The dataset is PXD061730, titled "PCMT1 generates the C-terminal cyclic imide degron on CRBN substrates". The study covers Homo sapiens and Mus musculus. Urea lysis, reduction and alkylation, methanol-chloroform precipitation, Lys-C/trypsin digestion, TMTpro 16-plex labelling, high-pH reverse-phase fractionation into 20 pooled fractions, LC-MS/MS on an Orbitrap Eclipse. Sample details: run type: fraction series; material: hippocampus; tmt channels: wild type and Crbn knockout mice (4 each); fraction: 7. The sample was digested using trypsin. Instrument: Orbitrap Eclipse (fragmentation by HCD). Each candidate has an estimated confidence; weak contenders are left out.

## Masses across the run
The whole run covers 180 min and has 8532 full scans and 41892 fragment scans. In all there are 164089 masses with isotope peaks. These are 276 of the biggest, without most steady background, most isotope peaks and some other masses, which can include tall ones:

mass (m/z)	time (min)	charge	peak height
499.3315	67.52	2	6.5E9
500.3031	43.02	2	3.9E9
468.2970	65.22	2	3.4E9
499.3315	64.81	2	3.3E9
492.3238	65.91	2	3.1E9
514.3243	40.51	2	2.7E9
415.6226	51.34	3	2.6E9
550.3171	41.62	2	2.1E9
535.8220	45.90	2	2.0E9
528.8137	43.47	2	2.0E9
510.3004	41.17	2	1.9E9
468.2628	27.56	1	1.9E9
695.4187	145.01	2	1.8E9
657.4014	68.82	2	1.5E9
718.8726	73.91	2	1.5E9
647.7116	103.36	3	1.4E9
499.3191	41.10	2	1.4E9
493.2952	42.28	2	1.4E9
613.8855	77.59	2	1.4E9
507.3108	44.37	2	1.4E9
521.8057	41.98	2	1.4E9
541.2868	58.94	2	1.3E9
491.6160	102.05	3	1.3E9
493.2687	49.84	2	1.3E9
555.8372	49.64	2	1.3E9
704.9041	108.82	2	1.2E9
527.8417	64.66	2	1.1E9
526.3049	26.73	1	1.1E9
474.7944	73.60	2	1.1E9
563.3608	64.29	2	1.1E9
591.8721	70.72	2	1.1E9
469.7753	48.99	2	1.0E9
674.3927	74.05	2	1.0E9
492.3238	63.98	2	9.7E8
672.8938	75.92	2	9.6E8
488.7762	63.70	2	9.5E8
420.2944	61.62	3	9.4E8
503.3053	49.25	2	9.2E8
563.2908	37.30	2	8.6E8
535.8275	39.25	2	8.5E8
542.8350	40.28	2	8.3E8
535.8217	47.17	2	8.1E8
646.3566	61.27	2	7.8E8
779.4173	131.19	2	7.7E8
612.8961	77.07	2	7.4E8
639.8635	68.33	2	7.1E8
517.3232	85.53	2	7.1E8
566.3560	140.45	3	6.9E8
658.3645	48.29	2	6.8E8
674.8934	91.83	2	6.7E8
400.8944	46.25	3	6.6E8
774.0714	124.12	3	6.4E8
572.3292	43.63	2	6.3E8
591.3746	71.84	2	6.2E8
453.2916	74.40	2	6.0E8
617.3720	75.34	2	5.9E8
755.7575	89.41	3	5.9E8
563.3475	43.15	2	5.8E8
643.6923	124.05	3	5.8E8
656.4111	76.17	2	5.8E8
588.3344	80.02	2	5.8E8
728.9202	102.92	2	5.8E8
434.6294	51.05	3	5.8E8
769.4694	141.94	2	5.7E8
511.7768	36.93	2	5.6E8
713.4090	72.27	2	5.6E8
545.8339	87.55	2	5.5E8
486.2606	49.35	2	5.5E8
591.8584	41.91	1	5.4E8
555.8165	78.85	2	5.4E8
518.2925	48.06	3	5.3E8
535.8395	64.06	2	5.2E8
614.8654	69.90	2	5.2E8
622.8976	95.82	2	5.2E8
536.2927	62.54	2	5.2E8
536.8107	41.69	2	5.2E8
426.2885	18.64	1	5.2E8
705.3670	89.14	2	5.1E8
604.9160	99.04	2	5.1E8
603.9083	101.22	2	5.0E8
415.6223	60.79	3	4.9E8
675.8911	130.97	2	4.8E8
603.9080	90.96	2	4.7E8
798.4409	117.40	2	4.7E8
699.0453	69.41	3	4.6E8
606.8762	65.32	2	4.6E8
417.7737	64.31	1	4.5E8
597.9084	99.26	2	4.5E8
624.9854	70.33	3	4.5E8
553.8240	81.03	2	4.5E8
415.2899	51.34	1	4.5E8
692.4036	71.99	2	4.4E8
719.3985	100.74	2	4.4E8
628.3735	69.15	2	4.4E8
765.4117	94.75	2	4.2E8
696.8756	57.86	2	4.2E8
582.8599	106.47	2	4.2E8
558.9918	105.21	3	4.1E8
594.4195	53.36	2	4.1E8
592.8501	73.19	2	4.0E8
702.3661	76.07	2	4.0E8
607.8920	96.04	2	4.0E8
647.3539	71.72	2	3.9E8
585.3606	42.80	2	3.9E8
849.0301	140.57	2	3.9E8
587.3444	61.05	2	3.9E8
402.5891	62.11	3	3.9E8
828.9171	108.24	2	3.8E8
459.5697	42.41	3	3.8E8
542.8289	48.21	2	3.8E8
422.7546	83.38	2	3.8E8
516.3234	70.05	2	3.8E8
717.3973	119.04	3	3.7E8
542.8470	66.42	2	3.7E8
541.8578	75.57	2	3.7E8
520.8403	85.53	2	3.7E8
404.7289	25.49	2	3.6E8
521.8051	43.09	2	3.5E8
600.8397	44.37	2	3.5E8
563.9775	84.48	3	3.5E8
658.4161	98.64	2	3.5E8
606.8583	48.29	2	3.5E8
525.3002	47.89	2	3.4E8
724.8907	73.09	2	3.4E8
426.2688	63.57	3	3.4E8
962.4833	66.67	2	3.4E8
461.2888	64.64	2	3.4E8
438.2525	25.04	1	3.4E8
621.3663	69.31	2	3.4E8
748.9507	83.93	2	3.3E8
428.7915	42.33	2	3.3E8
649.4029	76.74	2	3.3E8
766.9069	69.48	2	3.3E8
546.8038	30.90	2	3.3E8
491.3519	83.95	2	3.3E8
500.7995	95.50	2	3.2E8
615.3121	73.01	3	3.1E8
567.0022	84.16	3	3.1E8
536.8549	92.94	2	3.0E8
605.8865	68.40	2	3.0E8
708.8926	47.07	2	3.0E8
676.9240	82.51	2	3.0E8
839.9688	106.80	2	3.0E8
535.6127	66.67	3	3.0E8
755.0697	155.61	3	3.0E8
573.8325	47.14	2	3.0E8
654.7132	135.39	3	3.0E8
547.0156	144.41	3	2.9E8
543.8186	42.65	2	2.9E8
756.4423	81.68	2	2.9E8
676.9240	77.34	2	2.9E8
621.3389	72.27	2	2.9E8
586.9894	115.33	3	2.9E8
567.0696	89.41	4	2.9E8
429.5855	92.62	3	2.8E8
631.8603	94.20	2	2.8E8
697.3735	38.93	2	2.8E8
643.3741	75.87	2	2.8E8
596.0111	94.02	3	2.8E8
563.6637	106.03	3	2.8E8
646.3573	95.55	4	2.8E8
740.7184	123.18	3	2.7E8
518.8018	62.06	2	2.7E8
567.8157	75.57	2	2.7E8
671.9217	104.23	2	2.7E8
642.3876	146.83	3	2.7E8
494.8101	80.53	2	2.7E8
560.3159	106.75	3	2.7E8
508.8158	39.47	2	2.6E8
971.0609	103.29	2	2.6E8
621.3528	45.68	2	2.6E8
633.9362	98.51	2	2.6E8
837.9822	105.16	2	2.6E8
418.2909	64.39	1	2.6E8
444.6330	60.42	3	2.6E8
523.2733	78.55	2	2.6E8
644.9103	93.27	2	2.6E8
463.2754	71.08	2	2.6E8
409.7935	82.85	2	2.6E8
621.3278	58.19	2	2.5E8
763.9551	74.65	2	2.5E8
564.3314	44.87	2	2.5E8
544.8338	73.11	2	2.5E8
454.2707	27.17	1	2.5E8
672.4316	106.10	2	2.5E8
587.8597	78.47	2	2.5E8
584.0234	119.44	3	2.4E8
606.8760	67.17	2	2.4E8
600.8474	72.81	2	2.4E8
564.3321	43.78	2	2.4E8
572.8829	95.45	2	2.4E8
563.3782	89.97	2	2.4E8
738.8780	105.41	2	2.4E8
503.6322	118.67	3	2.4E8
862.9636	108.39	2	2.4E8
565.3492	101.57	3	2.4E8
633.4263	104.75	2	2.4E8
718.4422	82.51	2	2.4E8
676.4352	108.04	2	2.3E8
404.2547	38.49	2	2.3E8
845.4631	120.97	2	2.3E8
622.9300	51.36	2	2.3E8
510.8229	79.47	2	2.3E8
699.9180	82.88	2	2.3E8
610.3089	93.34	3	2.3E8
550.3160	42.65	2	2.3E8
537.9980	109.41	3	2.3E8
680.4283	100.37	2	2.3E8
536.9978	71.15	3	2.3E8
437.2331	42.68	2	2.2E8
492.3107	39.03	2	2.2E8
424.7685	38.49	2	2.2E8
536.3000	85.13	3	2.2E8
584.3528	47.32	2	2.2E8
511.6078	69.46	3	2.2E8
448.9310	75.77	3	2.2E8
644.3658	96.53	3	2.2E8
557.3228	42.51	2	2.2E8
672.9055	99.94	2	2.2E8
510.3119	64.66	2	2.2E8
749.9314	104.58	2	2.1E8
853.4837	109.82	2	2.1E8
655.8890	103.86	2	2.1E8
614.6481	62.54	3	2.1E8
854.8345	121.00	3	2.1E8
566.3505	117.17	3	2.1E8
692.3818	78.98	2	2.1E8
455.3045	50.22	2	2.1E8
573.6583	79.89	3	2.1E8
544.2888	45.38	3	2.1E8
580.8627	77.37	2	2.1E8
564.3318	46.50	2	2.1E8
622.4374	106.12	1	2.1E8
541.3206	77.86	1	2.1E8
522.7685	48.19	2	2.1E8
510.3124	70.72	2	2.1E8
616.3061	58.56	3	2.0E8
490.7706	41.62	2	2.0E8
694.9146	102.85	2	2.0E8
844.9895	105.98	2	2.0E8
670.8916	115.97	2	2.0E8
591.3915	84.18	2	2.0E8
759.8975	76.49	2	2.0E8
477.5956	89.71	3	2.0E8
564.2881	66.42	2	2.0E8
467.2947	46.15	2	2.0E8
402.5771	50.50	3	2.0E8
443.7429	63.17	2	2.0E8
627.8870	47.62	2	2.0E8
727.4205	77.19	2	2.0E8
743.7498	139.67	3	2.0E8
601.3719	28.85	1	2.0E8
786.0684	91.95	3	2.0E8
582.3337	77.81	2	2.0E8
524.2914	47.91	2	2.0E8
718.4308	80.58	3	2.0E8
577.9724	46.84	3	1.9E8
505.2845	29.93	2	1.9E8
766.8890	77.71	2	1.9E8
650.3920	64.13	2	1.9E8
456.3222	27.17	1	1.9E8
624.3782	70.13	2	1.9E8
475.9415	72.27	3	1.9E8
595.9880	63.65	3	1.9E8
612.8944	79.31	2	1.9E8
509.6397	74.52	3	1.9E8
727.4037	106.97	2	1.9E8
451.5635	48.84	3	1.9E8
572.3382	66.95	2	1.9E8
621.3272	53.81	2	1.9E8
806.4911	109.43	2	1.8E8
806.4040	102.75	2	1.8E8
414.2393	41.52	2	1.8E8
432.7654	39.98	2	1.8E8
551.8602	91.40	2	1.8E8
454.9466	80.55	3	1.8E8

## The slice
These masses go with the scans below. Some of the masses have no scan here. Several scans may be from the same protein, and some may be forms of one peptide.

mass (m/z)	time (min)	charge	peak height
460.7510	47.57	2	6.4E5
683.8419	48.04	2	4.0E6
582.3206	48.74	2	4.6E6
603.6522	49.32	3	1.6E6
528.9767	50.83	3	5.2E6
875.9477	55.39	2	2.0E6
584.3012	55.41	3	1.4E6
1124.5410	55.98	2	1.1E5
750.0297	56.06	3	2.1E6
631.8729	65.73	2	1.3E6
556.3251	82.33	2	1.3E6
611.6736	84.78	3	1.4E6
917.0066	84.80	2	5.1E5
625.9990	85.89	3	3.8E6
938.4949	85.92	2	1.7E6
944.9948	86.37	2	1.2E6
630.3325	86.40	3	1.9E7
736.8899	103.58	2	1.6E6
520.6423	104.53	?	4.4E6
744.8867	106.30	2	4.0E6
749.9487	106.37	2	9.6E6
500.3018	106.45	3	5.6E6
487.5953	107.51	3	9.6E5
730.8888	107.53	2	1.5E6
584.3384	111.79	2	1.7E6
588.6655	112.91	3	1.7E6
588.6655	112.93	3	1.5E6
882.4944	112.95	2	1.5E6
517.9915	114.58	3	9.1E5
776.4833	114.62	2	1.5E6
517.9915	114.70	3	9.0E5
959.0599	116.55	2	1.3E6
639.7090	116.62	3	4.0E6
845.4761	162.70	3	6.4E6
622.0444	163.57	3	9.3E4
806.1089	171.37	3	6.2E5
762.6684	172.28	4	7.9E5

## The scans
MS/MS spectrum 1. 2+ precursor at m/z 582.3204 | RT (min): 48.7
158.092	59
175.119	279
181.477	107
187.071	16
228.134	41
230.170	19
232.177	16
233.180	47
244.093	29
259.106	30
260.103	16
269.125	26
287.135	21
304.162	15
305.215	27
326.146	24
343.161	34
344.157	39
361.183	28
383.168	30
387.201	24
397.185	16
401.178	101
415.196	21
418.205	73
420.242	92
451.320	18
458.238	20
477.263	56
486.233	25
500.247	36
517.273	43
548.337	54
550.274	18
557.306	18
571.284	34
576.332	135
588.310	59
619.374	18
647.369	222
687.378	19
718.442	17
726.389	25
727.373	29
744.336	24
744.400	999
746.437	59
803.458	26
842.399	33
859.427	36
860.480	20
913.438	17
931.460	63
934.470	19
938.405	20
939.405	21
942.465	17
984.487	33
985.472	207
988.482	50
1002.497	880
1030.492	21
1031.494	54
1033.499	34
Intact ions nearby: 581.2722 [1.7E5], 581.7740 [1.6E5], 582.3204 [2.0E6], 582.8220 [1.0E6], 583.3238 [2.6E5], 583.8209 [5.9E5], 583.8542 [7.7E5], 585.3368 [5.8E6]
Putative peptide: [TMTpro]-DGVAVGGER
Confidence: 0.99
Peak identities: y8 = 744.400, y1 = 175.119, b4 = 647.369, b3 = 576.332, y4-NH3 = 401.178, b1 = 420.242, y4 = 418.205, y1-NH3 = 158.092, b5 = 746.437, y6 = 588.310, b2 = 477.263, a3 = 548.337, y5 = 517.273, internal GVA = 228.134, y3-NH3 = 344.157, y5-NH3 = 500.247, y6-NH3 = 571.284, internal VGGE = 343.161, internal GGE = 244.093, y8-NH3 = 727.373, y3 = 361.183, whole tag = 305.215, b6 = 803.458, y8-H2O = 726.389, y2-NH3 = 287.135, b7 = 860.480, y7 = 687.378, a4 = 619.374, a5 = 718.442, internal GE = 187.071, y2 = 304.162

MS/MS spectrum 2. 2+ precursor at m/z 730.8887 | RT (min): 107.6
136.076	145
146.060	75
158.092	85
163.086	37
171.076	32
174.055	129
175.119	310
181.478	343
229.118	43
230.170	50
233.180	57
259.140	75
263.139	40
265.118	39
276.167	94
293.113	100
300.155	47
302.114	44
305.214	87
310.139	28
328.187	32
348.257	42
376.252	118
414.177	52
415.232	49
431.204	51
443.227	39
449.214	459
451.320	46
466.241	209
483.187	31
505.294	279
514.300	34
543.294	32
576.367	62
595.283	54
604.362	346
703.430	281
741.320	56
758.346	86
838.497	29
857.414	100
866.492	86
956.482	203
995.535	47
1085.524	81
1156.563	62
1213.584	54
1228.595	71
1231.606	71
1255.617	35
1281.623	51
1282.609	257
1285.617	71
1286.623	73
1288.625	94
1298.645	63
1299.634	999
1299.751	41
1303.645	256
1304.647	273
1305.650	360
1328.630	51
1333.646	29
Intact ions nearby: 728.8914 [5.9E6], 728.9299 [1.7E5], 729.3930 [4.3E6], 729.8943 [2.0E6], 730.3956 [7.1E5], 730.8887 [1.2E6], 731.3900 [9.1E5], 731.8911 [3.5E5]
Putative peptide: [TMTpro]-AEVVYEW[Trp->Kynurenin]TR
Confidence: 0.90
Peak identities: y3-NH3 = 449.214, b3 = 604.362, y1 = 175.119, b4 = 703.430, b2 = 505.294, y3 = 466.241, y7 = 956.482, Y immonium = 136.076, b1 = 376.252, internal YE = 293.113, y6 = 857.414, y2 = 276.167, whole tag = 305.214, y5 = 758.346, b5 = 866.492, y1-NH3 = 158.092, y8 = 1085.524, y2-NH3 = 259.140, a3 = 576.367, y5-NH3 = 741.320, y4 = 595.283, b6 = 995.535, internal EV = 229.118, a1 = 348.257, internal VY = 263.139, internal YE-CO = 265.118, internal EVV = 328.187, internal YEW[Trp->Kynurenin] = 483.187, a5 = 838.497

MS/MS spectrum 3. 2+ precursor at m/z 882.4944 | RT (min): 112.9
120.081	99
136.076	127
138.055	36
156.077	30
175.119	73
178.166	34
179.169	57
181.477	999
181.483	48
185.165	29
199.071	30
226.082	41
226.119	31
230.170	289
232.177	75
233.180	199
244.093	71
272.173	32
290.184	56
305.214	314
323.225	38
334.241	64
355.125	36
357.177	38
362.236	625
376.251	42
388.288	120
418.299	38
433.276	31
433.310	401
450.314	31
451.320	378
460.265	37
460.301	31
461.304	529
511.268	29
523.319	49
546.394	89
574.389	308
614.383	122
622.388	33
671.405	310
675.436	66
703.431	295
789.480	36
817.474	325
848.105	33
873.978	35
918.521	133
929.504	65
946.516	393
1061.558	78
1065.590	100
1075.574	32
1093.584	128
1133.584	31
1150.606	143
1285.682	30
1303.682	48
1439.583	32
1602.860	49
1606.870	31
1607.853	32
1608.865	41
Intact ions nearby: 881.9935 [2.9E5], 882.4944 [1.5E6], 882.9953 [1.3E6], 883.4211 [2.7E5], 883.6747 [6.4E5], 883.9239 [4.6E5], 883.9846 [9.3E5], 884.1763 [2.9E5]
Putative peptide: [TMTpro]-GVLENEFGYK[TMTpro]
Confidence: 0.99
Peak identities: b1 = 362.236, b2 = 461.304, a2 = 433.310, b6 = 946.516, y1 = 451.320, b5 = 817.474, whole tag = 305.214, y3 = 671.405, b3 = 574.389, b4 = 703.431, b8 = 1150.606, a6 = 918.521, b7 = 1093.584, Y immonium = 136.076, y2 = 614.383, a7 = 1065.590, F immonium = 120.081, a3 = 546.394, y6 = 1061.558, internal EN = 244.093, a4 = 675.436, a1 = 334.241, y8 = 1303.682, internal EN-H2O = 226.082, internal LEN = 357.177, a5 = 789.480, p-NH3(2+) = 873.978, b7-H2O = 1075.574, b8-NH3 = 1133.584, y8-H2O = 1285.682

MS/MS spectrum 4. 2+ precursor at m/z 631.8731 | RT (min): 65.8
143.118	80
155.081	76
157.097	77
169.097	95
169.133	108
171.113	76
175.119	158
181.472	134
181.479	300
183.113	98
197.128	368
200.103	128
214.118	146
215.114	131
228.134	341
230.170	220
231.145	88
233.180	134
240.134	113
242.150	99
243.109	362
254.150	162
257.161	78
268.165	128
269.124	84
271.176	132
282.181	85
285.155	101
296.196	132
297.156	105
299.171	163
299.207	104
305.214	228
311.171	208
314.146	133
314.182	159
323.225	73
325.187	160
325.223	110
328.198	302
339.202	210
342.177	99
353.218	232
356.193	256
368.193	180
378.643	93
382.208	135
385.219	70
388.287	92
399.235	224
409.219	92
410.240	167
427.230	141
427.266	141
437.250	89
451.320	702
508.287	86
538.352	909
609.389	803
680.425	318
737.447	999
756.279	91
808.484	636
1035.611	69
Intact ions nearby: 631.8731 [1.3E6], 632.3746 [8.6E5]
Putative peptide: unassigned

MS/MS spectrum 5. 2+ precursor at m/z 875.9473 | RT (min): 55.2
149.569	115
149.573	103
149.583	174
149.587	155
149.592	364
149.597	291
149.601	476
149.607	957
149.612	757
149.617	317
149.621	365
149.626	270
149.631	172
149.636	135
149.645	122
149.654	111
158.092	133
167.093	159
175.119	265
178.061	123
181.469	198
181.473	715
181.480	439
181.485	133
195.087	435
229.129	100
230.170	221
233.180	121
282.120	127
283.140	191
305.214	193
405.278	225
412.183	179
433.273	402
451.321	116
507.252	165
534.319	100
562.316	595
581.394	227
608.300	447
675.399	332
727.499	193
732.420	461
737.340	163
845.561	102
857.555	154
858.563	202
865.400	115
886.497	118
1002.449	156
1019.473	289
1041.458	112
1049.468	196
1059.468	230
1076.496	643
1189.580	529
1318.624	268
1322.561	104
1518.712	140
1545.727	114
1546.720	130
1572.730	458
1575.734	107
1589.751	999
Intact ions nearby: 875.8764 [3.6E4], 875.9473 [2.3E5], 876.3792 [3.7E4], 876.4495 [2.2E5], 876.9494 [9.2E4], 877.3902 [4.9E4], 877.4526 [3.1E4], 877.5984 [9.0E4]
Putative peptide: [TMTpro]-QELGPGQETGTSSR
Confidence: 0.99
Peak identities: y11 = 1076.496, b2 = 562.316, y12 = 1189.580, b4 = 732.420, y6 = 608.300, b1 = 433.273, b3 = 675.399, y10 = 1019.473, y13 = 1318.624, y1 = 175.119, y11-NH3 = 1059.468, a1 = 405.278, whole tag = 305.214, internal PGQ = 283.140, internal PGQE = 412.183, y5 = 507.252, y7 = 737.340, y10-NH3 = 1002.449, y1-NH3 = 158.092, b6 = 886.497, y8 = 865.400, a2 = 534.319

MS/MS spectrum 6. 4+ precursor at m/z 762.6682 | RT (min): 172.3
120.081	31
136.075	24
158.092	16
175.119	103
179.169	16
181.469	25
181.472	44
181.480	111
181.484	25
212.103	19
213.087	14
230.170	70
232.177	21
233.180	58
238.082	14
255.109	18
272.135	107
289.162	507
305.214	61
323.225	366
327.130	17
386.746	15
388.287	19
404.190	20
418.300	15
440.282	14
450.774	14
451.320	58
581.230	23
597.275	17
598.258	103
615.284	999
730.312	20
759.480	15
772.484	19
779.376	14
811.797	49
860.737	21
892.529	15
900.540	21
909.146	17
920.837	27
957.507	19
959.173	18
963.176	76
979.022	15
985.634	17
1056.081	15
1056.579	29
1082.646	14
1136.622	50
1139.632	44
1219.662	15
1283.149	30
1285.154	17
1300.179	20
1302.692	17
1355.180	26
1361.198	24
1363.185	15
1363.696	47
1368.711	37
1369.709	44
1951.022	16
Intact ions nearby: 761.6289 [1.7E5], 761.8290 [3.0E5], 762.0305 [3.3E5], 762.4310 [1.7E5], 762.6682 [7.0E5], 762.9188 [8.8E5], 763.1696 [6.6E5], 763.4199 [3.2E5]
Putative peptide: not identified

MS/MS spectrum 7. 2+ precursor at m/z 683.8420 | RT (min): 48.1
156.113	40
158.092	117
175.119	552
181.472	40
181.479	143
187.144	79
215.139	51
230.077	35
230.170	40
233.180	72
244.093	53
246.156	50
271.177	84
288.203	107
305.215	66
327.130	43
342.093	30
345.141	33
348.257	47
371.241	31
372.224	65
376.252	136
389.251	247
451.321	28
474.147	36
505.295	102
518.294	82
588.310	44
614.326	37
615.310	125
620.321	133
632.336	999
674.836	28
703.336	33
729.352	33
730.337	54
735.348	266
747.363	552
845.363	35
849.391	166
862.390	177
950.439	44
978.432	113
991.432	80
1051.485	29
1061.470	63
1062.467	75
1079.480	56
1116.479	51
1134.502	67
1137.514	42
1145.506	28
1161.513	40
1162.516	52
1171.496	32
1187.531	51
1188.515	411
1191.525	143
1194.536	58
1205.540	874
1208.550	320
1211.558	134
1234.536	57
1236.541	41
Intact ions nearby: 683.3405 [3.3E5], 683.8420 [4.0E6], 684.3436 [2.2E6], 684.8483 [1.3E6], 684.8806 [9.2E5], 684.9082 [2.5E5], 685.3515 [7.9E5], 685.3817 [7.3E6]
Putative peptide: [TMTpro]-AEDDNETLR
Confidence: 0.99
Peak identities: y5 = 632.336, y1 = 175.119, y6 = 747.363, b4 = 735.348, y3 = 389.251, y7 = 862.390, b5 = 849.391, b1 = 376.252, b3 = 620.321, y5-NH3 = 615.310, y1-NH3 = 158.092, b6 = 978.432, y2 = 288.203, b2 = 505.295, y2-NH3 = 271.177, y4 = 518.294, y8 = 991.432, internal TL-CO = 187.144, b7-H2O iso1 = 1062.467, whole tag = 305.215, y3-NH3 = 372.224, b7-H2O = 1061.470, b7 = 1079.480, y6-NH3 = 730.337, internal NE = 244.093, internal TL = 215.139, a1 = 348.257, a6 = 950.439, internal NET-H2O = 327.130, y5-H2O = 614.326, internal EDDN = 474.147, y7-NH3 = 845.363, internal DN = 230.077, internal NET = 345.141, y6-H2O = 729.352, y3-H2O = 371.241, a7 = 1051.485, p-H2O(2+) = 674.836

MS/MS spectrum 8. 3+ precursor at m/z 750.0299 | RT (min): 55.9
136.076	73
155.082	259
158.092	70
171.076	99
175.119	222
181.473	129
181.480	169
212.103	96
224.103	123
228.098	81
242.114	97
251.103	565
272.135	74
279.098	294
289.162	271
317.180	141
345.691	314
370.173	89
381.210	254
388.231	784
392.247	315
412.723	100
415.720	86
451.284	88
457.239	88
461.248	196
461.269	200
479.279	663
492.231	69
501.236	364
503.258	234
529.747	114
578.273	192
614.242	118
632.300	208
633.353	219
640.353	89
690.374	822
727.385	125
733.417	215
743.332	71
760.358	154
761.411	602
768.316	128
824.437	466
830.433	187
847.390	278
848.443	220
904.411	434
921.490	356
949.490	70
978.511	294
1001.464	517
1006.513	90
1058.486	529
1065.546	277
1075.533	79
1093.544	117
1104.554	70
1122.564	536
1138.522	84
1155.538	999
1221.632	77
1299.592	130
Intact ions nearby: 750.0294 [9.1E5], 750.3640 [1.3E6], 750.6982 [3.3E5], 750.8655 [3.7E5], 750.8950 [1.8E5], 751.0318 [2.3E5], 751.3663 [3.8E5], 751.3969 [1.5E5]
Putative peptide: [TMTpro]-SSPGGASTGSPGPGSQEDVGGR
Confidence: 0.99
Peak identities: y12 = 1155.538, b5 = 690.374, y4 = 388.231, b2 = 479.279, b6 = 761.411, y11 = 1058.486, y10 = 1001.464, y9 = 904.411, y10(2+) = 501.236, a8 = 921.490, b1 = 392.247, y8 = 847.390, a10 = 1065.546, y3 = 289.162, internal PG = 155.082, y5 = 503.258, y1 = 175.119, b7 = 848.443, b4 = 633.353, a6 = 733.417, y6 = 632.300, b2-H2O = 461.269, y12(2+) = 578.273, b7-H2O = 830.433, y7 = 760.358, y14 = 1299.592, internal SPG-H2O = 224.103, internal PGSQED = 614.242, b10 = 1093.544, y11(2+) = 529.747, internal SPG = 242.114, internal PGG = 212.103, b9 = 1006.513, internal PGSQ = 370.173, a2 = 451.284, y12-NH3 = 1138.522, b10-H2O = 1075.533, y3-NH3 = 272.135, y7-NH3 = 743.332, b8 = 949.490, y1-NH3 = 158.092, y10-H2O(2+) = 492.231

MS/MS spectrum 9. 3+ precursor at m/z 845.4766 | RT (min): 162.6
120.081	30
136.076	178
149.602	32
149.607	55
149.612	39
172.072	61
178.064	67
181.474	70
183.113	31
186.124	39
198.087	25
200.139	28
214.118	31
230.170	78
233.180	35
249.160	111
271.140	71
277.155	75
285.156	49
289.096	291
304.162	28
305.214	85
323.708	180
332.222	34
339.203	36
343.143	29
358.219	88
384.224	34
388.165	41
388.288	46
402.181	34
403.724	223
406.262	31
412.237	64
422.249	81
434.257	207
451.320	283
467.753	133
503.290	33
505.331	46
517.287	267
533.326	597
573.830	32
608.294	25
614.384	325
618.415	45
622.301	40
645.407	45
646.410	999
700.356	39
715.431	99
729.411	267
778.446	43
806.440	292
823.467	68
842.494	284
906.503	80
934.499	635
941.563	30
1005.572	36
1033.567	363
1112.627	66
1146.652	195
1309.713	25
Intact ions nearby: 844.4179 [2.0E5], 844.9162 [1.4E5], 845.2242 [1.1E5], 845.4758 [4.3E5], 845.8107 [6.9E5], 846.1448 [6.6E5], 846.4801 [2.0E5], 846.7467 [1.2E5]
Putative peptide: [TMTpro]-EVIC[Carbamidomethyl]QVLYLGNVIDYK[TMTpro]
Confidence: 0.99
Peak identities: b3 = 646.410, b5 = 934.499, b2 = 533.326, b6 = 1033.567, y2 = 614.384, b4 = 806.440, internal C[Carbamidomethyl]Q = 289.096, y4 = 842.494, y1 = 451.320, y3 = 729.411, b1 = 434.257, b7 = 1146.652, Y immonium = 136.076, internal LY-CO = 249.160, whole tag = 305.214, a5 = 906.503, internal LY = 277.155, internal GNV = 271.140, y7 = 1112.627, internal GN = 172.072, internal LGN = 285.156, a2 = 505.331, a3 = 618.415, a4 = 778.446, internal C[Carbamidomethyl]QV = 388.165, internal NV-CO = 186.124, a6 = 1005.572, internal LGNV = 384.224, internal IC[Carbamidomethyl]Q = 402.181, internal NV = 214.118, a1 = 406.262, y5 = 941.563, b8 = 1309.713

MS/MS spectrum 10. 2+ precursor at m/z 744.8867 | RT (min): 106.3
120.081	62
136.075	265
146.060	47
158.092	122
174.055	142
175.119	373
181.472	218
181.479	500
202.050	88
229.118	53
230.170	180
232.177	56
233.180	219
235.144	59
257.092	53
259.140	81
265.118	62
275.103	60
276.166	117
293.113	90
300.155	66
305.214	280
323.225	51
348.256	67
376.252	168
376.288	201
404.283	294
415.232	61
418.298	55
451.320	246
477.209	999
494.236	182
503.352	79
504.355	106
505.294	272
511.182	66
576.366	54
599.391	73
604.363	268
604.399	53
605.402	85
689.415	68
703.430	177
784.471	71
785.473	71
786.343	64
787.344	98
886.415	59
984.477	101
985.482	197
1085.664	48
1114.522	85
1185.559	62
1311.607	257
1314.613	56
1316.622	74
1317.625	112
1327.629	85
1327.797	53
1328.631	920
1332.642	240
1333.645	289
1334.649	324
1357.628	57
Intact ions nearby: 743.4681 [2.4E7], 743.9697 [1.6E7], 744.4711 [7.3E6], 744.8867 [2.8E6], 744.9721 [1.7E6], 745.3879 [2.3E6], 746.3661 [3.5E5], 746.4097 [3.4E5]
Relative to scan 2, this peptide measures about 28.00 Da heavier. Shared peaks include that scan's b1, b2, b3, b4, y1 and y2. Moved by the same mass: scan 2's y3 to 494.236, y5 to 786.343, y7 to 984.477.
Putative peptide: [TMTpro]-AEVVYEW[Dioxidation]TR
Confidence: 0.90
Peak identities: y3-NH3 = 477.209, y1 = 175.119, whole tag = 305.214, b2 = 505.294, b3 = 604.363, Y immonium = 136.075, y3 = 494.236, b4 = 703.430, b1 = 376.252, y1-NH3 = 158.092, y2 = 276.166, y7 = 984.477, y2-NH3 = 259.140, a1 = 348.256, internal YEW[Dioxidation] = 511.182, y5 = 786.343, a3 = 576.366

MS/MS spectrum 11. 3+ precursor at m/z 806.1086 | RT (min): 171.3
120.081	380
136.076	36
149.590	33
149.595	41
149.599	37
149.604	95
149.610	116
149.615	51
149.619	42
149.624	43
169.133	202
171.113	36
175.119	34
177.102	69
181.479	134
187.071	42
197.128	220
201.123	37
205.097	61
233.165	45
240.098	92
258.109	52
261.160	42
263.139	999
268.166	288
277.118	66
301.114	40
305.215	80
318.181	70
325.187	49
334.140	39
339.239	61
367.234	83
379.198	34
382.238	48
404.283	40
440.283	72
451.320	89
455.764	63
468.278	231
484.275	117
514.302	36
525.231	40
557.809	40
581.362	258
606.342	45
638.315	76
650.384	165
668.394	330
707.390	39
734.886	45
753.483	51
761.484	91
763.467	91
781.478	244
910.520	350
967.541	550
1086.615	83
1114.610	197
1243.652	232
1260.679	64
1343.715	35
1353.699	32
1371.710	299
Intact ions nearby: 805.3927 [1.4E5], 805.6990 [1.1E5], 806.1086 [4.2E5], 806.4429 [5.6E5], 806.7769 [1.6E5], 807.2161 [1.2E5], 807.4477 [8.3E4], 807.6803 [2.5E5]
Putative peptide: [TMTpro]-YISLEGFEQPVAVFLGVPF
Confidence: 0.99
Peak identities: y2 = 263.139, b6 = 967.541, F immonium = 120.081, b5 = 910.520, b3 = 668.394, b9 = 1371.710, internal PVA = 268.166, b2 = 581.362, b4 = 781.478, b8 = 1243.652, b1 = 468.278, internal PV = 197.128, internal PV-CO = 169.133, b7 = 1114.610, b3-H2O = 650.384, internal EQ-H2O = 240.098, b4-H2O = 763.467, a7 = 1086.615, internal PVAV = 367.234, whole tag = 305.215, a1 = 440.283, internal AVF = 318.181, internal GF-CO = 177.102, internal FE = 277.118, internal GF = 205.097, internal EQ = 258.109, a4 = 753.483, internal QPV = 325.187, internal FL-CO = 233.165, internal EG = 187.071, internal FL = 261.160, internal EGF = 334.140, internal IS = 201.123, internal VA = 171.113, Y immonium = 136.076, internal PVAVF = 514.302, a9 = 1343.715, b9-H2O = 1353.699

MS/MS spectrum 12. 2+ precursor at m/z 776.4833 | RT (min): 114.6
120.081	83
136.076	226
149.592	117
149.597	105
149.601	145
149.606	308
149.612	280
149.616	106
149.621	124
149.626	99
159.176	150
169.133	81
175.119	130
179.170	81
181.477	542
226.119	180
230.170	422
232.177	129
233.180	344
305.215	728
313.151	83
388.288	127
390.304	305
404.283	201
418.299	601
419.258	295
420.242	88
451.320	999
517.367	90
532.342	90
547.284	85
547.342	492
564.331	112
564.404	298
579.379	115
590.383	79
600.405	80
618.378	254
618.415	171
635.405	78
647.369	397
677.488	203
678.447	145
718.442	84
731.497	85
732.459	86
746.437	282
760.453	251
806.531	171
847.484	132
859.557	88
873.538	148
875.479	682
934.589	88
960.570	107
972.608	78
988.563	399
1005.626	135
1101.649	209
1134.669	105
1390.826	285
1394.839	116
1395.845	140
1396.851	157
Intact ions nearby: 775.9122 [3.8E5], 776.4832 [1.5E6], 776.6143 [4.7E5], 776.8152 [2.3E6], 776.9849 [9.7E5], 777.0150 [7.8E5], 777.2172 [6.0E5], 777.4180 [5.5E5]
Putative peptide: [TMTpro]-IEAQELLK[TMTpro]
Confidence: 0.99
Peak identities: y1 = 451.320, whole tag = 305.215, b5 = 875.479, b1 = 418.299, b2 = 547.342, b6 = 988.563, a1 = 390.304, y2 = 564.404, b4 = 746.437, b3 = 618.378, b7 = 1101.649, y3 = 677.488, y4 = 806.531, y6 = 1005.626, a5 = 847.484, a6 = 960.570, y7 = 1134.669, y5 = 934.589, a4 = 718.442, a3 = 590.383

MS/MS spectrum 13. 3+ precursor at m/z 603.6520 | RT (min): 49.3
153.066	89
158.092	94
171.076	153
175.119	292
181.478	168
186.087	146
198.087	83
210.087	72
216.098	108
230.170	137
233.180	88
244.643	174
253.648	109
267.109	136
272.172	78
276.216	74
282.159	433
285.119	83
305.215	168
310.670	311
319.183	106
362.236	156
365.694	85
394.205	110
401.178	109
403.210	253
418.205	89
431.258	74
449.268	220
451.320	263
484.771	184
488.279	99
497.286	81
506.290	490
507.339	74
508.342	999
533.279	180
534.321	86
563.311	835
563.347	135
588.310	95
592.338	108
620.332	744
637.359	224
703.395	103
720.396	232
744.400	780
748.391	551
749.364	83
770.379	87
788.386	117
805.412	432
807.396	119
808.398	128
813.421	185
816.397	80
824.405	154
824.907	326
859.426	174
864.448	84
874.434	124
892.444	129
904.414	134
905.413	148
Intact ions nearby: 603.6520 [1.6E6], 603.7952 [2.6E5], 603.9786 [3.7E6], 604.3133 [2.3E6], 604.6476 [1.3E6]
Relative to scan 1, this peptide measures about 645.31 Da heavier. Recurring here: that scan's y1, y4, y6 and y8.
Putative peptide: [TMTpro]-TTGTERDGVAVGGER
Confidence: 0.90
Peak identities: y8 = 744.400, y1 = 175.119, b7(2+) = 533.279, y9 = 859.426, whole tag = 305.215, y4-NH3 = 401.178, y6 = 588.310, y1-NH3 = 158.092, y4 = 418.205

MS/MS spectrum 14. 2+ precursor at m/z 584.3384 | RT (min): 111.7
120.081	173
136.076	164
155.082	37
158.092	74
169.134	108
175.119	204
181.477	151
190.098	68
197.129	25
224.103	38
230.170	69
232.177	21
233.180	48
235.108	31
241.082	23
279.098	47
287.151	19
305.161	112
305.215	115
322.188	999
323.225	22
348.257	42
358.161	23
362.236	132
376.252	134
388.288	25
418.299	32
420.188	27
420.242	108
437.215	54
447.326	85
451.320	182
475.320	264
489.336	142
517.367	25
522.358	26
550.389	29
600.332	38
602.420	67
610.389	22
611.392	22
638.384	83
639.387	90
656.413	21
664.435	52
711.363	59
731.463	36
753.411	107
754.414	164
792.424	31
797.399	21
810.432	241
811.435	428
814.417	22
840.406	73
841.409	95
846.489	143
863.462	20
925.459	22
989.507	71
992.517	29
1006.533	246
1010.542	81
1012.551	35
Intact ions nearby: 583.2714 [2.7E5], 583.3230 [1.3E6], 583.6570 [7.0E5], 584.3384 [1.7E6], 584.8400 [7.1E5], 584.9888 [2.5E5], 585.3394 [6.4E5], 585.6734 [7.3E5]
Putative peptide: [TMTpro]-ALLEDFR
Confidence: 0.99
Peak identities: y2 = 322.188, y1 = 175.119, F immonium = 120.081, b5 = 846.489, b2 = 489.336, b1 = 376.252, whole tag = 305.215, y2-NH3 = 305.161, y1-NH3 = 158.092, b3 = 602.420, y3 = 437.215, a1 = 348.257, b4 = 731.463, y6 = 792.424, y3-NH3 = 420.188, internal LED = 358.161

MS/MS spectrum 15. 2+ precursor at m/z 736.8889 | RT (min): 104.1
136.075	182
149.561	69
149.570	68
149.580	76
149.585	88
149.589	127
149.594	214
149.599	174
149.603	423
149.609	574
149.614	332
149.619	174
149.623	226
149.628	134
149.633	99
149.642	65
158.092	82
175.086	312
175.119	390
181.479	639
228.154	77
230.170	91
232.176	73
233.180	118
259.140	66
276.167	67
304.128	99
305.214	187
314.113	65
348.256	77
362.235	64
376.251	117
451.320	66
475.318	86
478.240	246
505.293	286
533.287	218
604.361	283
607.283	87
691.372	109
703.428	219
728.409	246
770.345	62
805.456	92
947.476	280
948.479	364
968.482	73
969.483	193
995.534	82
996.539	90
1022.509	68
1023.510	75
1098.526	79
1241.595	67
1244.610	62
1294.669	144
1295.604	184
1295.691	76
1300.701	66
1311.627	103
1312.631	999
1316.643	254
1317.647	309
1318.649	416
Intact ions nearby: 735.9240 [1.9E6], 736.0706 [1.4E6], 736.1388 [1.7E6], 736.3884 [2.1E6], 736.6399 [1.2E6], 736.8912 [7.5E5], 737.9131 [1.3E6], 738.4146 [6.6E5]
Relative to scan 2, this peptide measures about 12.00 Da heavier. Shared peaks include scan 2's b1, b2, b3, b4, b6, y1 and y2. Shifted by that mass: that scan's y3 to 478.240, y4 to 607.283, y5 to 770.345, y7 to 968.482.
Putative peptide: [TMTpro]-AEVVYEW[Oxidation]TR
Confidence: 0.90
Peak identities: y1 = 175.119, b2 = 505.293, b3 = 604.361, y3 = 478.240, b4 = 703.428, whole tag = 305.214, Y immonium = 136.075, b1 = 376.251, b6 iso1 = 996.539, y4 = 607.283, b6 = 995.534, y1-NH3 = 158.092, a1 = 348.256, y7 = 968.482, y2 = 276.167, y2-NH3 = 259.140, y5 = 770.345

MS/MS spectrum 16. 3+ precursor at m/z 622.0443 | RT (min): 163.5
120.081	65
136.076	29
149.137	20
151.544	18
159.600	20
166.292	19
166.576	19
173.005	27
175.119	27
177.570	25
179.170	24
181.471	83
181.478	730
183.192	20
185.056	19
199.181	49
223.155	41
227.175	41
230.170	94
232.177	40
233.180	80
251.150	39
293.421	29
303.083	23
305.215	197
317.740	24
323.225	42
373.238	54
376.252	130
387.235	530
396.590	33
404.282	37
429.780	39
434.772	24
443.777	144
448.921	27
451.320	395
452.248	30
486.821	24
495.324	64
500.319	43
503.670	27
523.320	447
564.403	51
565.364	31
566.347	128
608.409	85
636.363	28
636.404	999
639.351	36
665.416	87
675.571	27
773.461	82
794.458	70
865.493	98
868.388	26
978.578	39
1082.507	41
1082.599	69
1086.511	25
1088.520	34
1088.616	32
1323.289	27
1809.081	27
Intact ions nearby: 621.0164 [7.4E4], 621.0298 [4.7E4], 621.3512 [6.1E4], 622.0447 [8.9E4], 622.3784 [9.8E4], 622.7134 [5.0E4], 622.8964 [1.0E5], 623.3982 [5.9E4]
Putative peptide: [TMTpro]-AFLHLLAEVDK[TMTpro]
Confidence: 0.99
Peak identities: b3 = 636.404, b4(2+) = 387.235, b2 = 523.320, y1 = 451.320, whole tag = 305.215, b5(2+) = 443.777, b1 = 376.252, y2 = 566.347, y5 = 865.493, y3 = 665.416, a3 = 608.409, b4 = 773.461, y4 = 794.458, F immonium = 120.081, a2 = 495.324, internal LL-CO = 199.181, b6(2+) = 500.319, internal LH-CO = 223.155, internal LL = 227.175, y6 = 978.578, internal LH = 251.150, b5-H2O(2+) = 434.772

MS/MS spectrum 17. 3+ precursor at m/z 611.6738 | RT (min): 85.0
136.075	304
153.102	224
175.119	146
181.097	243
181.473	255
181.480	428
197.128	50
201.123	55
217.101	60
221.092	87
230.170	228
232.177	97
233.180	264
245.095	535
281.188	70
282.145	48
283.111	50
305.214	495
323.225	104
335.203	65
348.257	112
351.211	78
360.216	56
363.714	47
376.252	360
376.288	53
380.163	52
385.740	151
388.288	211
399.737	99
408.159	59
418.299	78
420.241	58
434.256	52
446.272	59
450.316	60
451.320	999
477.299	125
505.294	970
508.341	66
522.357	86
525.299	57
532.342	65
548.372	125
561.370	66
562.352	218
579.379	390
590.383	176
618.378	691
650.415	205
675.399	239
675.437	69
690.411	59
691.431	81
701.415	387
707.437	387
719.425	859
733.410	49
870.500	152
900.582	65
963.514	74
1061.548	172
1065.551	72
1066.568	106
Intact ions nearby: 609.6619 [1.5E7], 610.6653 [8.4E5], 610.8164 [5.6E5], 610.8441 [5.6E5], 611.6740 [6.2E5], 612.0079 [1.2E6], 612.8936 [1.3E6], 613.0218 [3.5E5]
Putative peptide: [TMTpro]-AEITPM[Oxidation]YGAQK[TMTpro]
Confidence: 0.99
Peak identities: y1 = 451.320, b2 = 505.294, b4 = 719.425, b3 = 618.378, internal PM[Oxidation] = 245.095, whole tag = 305.214, y2 = 579.379, b4-H2O = 701.415, y4 = 707.437, b1 = 376.252, Y immonium = 136.075, y2-NH3 = 562.352, y3 = 650.415, a3 = 590.383, y5 = 870.500, a2 = 477.299, a1 = 348.257, internal YG = 221.092, a4 = 691.431, b6 = 963.514, y2-H2O = 561.370, internal PM[Oxidation]-CO = 217.101, y4-NH3 = 690.411, internal PM[Oxidation]Y = 408.159

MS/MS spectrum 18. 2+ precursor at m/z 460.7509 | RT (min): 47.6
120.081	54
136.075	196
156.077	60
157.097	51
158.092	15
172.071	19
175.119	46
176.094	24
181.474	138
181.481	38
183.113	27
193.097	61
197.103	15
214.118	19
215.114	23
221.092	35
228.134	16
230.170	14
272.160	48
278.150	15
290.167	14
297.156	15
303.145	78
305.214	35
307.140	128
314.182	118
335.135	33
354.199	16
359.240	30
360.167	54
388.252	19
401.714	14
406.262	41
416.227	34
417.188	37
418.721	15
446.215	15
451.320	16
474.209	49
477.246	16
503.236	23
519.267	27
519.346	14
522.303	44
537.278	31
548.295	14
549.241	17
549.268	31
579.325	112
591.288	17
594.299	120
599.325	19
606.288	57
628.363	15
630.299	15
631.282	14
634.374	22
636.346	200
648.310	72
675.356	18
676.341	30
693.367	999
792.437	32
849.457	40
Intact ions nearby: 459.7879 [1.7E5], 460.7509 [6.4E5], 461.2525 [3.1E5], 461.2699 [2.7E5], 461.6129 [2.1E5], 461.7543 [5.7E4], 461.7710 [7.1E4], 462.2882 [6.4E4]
Putative peptide: unassigned

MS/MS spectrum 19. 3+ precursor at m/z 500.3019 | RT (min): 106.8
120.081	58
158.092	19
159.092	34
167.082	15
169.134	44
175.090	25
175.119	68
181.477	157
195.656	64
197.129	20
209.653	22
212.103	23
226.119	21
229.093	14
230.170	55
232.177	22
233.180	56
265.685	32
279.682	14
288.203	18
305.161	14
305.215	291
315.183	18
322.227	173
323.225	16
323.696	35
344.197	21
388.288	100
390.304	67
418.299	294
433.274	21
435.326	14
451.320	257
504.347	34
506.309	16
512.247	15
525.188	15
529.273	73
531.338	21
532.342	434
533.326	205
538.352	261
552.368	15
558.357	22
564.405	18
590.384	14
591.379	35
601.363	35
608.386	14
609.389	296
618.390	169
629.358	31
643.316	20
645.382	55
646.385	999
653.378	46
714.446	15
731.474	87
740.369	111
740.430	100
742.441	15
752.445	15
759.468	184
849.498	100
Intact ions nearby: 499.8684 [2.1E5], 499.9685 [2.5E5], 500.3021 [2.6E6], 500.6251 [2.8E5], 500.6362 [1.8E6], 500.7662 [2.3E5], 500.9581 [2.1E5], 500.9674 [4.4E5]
Putative peptide: [TMTpro]-LNNLMASK[TMTpro]
Confidence: 0.99
Peak identities: b3 = 646.385, b2 = 532.342, y3 = 609.389, b1 = 418.299, whole tag = 305.215, y2 = 538.352, y1 = 451.320, b4 = 759.468, a3 = 618.390, y4 = 740.430, a4 = 731.474, a1 = 390.304, y3-H2O = 591.379, a2 = 504.347, b3-NH3 = 629.358, b4-NH3 = 742.441, internal NN = 229.093

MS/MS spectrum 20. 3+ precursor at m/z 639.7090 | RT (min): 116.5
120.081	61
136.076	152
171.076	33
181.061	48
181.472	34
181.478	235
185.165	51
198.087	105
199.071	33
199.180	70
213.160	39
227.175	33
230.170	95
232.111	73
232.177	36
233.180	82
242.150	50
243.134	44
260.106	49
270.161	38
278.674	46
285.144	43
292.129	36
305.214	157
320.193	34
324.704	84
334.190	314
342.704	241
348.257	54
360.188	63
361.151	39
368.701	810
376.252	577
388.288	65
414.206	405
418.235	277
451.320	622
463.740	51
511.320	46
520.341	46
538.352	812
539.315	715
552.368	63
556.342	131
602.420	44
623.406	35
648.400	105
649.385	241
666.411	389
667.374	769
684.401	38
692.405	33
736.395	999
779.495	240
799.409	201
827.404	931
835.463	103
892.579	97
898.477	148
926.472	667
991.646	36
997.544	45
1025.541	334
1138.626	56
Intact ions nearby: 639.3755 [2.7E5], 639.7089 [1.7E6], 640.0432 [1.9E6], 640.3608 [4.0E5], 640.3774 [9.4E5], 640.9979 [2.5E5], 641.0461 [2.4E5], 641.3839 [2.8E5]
Putative peptide: [TMTpro]-AYQC[Carbamidomethyl]VVLLQSK[TMTpro]
Confidence: 0.99
Peak identities: b4 = 827.404, y2 = 538.352, b3 = 667.374, b2 = 539.315, b5 = 926.472, y1 = 451.320, b1 = 376.252, y3 = 666.411, b6 = 1025.541, y3-NH3 = 649.385, y4 = 779.495, a4 = 799.409, whole tag = 305.214, Y immonium = 136.076, a5 = 898.477, y3-H2O = 648.400, y5 = 892.579, y3-H2O(2+) = 324.704, internal C[Carbamidomethyl]V-CO = 232.111, internal LL-CO = 199.180, b7 = 1138.626, a1 = 348.257, internal VL-CO = 185.165, internal LQ = 242.150, internal C[Carbamidomethyl]V = 260.106, a2 = 511.320, y2-H2O = 520.341, a6 = 997.544, internal VL = 213.160, y6 = 991.646, internal YQ = 292.129, internal LL = 227.175

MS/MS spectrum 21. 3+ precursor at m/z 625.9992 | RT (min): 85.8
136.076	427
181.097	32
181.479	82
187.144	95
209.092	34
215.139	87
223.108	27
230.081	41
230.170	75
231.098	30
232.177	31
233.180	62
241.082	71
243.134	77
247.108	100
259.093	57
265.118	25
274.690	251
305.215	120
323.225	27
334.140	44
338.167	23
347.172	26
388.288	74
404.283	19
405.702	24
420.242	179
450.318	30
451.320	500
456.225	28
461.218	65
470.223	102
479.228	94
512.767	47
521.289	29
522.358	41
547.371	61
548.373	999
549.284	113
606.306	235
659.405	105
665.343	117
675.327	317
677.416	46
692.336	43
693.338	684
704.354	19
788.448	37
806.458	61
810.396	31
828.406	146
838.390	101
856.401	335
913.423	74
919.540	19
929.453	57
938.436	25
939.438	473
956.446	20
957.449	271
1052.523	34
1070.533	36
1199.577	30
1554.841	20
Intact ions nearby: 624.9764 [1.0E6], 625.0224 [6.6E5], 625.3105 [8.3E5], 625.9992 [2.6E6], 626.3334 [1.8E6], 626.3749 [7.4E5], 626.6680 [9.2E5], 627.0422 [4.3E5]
Putative peptide: [TMTpro]-DEGSYTLEEPK[TMTpro]
Confidence: 0.99
Peak identities: y2 = 548.373, b4 = 693.338, y1 = 451.320, b6-H2O = 939.438, Y immonium = 136.076, b5 = 856.401, b4-H2O = 675.327, b6 = 957.449, y2(2+) = 274.690, b3 = 606.306, b1 = 420.242, a5 = 828.406, whole tag = 305.215, a4 = 665.343, b2 = 549.284, y3-H2O = 659.405, b5-H2O = 838.390, internal YT-H2O = 247.108, internal TL-CO = 187.144, internal TL = 215.139, internal LE = 243.134, internal EE-H2O = 241.082, y4 = 806.458, internal EE = 259.093, a6 = 929.453, y3 = 677.416, y4-H2O = 788.448, b7 = 1070.533, b7-H2O = 1052.523, b8 = 1199.577, internal EE-CO = 231.098, a2 = 521.289, internal YT = 265.118, y5 = 919.540

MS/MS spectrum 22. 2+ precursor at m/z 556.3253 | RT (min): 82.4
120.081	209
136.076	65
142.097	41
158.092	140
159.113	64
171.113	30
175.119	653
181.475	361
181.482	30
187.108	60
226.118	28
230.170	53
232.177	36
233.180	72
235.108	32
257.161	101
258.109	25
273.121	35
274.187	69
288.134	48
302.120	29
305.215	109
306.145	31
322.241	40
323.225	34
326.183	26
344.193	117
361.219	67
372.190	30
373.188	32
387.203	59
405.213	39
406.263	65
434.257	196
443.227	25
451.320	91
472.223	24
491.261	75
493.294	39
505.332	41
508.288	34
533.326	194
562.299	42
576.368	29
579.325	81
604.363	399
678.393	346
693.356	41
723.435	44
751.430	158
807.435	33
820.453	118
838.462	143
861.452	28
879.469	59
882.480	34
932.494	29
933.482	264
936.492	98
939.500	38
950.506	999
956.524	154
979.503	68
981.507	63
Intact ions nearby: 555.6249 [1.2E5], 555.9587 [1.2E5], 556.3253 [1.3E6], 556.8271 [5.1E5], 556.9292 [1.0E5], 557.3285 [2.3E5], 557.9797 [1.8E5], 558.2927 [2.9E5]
Putative peptide: [TMTpro]-EVAFSVR
Confidence: 0.99
Peak identities: y1 = 175.119, b3 = 604.363, y6 = 678.393, F immonium = 120.081, b1 = 434.257, b2 = 533.326, b4 = 751.430, b5 = 838.462, y1-NH3 = 158.092, b5-H2O = 820.453, y3-NH3 = 344.193, whole tag = 305.215, y2-NH3 = 257.161, y5 = 579.325, y4-NH3 = 491.261, y2 = 274.187, y3 = 361.219, a1 = 406.263, internal SV-CO = 159.113, internal SV = 187.108, internal AFS-H2O = 288.134, a4 = 723.435, y5-NH3 = 562.299, a2 = 505.332, internal VAFS = 405.213, y4 = 508.288, internal FS = 235.108, internal AFS = 306.145, internal VA = 171.113, a3 = 576.368

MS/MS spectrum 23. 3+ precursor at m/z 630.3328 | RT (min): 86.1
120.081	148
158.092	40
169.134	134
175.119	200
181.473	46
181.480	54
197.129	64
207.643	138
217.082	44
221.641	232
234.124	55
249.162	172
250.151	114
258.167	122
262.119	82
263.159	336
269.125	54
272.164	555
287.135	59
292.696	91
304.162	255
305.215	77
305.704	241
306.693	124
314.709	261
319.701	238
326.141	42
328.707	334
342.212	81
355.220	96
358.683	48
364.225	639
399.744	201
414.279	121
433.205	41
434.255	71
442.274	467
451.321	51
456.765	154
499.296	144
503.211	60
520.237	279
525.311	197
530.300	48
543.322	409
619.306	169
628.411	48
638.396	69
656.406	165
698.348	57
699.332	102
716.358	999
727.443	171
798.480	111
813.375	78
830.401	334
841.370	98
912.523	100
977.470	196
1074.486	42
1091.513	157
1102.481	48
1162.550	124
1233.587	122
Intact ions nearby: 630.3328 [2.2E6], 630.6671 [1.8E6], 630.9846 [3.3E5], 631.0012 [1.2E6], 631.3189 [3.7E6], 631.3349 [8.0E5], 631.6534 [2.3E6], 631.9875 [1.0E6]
Putative peptide: [TMTpro]-HTLAANFNPVSEER
Confidence: 0.99
Peak identities: y6 = 716.358, b4(2+) = 364.225, b2(2+) = 272.164, b1 = 442.274, b2 = 543.322, b2-H2O(2+) = 263.159, b3(2+) = 328.707, y7 = 830.401, y4 = 520.237, y2 = 304.162, b3-H2O(2+) = 319.701, b1(2+) = 221.641, b5(2+) = 399.744, y1 = 175.119, b2-H2O = 525.311, y8 = 977.470, b4 = 727.443, y5 = 619.306, b3 = 656.406, y9 = 1091.513, b6(2+) = 456.765, F immonium = 120.081, internal PV-CO = 169.134, y10 = 1162.550, y11 = 1233.587, a1 = 414.279, b5 = 798.480, y6-NH3 = 699.332, b6 = 912.523, b4-H2O(2+) = 355.220, internal NF = 262.119, y7-NH3 = 813.375, whole tag = 305.215, b3-H2O = 638.396, internal PV = 197.129, y4-NH3 = 503.211, y2-NH3 = 287.135, y6-H2O = 698.348, internal NF-CO = 234.124, b7(2+) = 530.300, a3 = 628.411, y6(2+) = 358.683, internal SE = 217.082, y9-NH3 = 1074.486, y3 = 433.205, y1-NH3 = 158.092

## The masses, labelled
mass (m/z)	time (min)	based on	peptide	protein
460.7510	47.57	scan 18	not assigned	-
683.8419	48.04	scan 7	[TMTpro]-AEDDNETLR	Mtcl1
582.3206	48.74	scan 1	[TMTpro]-DGVAVGGER	Xkr7
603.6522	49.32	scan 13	[TMTpro]-TTGTERDGVAVGGER	Xkr7
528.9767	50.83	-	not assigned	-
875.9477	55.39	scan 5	[TMTpro]-QELGPGQETGTSSR	Mtcl1
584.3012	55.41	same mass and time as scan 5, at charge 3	[TMTpro]-QELGPGQETGTSSR	Mtcl1
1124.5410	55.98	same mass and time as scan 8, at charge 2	[TMTpro]-SSPGGASTGSPGPGSQEDVGGR	Mtcl1
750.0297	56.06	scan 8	[TMTpro]-SSPGGASTGSPGPGSQEDVGGR	Mtcl1
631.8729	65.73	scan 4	not assigned	-
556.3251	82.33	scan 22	[TMTpro]-EVAFSVR	Mtcl1
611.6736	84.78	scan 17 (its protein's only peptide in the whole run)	[TMTpro]-AEITPM[Oxidation]YGAQK[TMTpro]	Ghitm (rests on one peptide)
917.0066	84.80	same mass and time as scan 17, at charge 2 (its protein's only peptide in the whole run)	[TMTpro]-AEITPM[Oxidation]YGAQK[TMTpro]	Ghitm (rests on one peptide)
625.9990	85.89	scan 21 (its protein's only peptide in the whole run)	[TMTpro]-DEGSYTLEEPK[TMTpro]	Sdc3 (rests on one peptide)
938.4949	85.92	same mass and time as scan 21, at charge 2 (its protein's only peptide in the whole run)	[TMTpro]-DEGSYTLEEPK[TMTpro]	Sdc3 (rests on one peptide)
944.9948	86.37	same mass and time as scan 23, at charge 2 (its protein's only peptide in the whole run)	[TMTpro]-HTLAANFNPVSEER	M6pr (rests on one peptide)
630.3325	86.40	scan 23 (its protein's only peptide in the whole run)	[TMTpro]-HTLAANFNPVSEER	M6pr (rests on one peptide)
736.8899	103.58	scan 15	[TMTpro]-AEVVYEW[Oxidation]TR	Gabra1
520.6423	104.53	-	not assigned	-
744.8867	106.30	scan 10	[TMTpro]-AEVVYEW[Dioxidation]TR	Gabra1
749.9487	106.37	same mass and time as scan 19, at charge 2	[TMTpro]-LNNLMASK[TMTpro]	Gabra1 (or a close relative)
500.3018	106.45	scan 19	[TMTpro]-LNNLMASK[TMTpro]	Gabra1 (or a close relative)
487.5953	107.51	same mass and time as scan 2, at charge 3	[TMTpro]-AEVVYEW[Trp->Kynurenin]TR	Gabra1
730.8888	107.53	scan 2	[TMTpro]-AEVVYEW[Trp->Kynurenin]TR	Gabra1
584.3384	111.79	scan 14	[TMTpro]-ALLEDFR	Mtcl1
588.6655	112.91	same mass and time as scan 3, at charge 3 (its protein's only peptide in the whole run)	[TMTpro]-GVLENEFGYK[TMTpro]	Il1rap (rests on one peptide)
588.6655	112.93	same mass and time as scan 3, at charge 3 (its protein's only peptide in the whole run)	[TMTpro]-GVLENEFGYK[TMTpro]	Il1rap (rests on one peptide)
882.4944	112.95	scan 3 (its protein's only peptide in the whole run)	[TMTpro]-GVLENEFGYK[TMTpro]	Il1rap (rests on one peptide)
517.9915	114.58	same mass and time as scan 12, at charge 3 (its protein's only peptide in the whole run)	[TMTpro]-IEAQELLK[TMTpro]	Fer (rests on one peptide)
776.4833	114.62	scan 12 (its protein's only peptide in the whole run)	[TMTpro]-IEAQELLK[TMTpro]	Fer (rests on one peptide)
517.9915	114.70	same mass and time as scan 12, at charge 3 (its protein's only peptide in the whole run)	[TMTpro]-IEAQELLK[TMTpro]	Fer (rests on one peptide)
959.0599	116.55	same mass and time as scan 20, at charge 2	[TMTpro]-AYQC[Carbamidomethyl]VVLLQSK[TMTpro]	Rars1
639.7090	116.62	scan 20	[TMTpro]-AYQC[Carbamidomethyl]VVLLQSK[TMTpro]	Rars1
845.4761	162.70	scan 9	[TMTpro]-EVIC[Carbamidomethyl]QVLYLGNVIDYK[TMTpro]	Cd200
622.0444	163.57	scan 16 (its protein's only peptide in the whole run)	[TMTpro]-AFLHLLAEVDK[TMTpro]	Ptpru (rests on one peptide)
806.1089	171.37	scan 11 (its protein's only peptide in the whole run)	[TMTpro]-YISLEGFEQPVAVFLGVPF	Ces1c (rests on one peptide)
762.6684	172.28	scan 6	not assigned	-

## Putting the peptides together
- Scans 1 and 13: 2 peptides of XK-related protein 7 (Xkr7, Q5GH64). These scans cover residues 479-493 of its 580 residues.
- Scans 2, 10, 15 and 19: 2 peptides of Gamma-aminobutyric acid receptor subunit alpha-1 (Gabra1, P62812). These scans cover residues 112-119 and 191-199 of its 455 residues. 1 of the peptides could also come from a close relative.
- Scans 5, 7, 8, 14 and 22: 5 peptides of Microtubule cross-linking factor 1 (Mtcl1, Q3UHU5). These scans cover residues 276-297, 441-449, 1136-1142, 1599-1605 and 1783-1796 of its 1945 residues.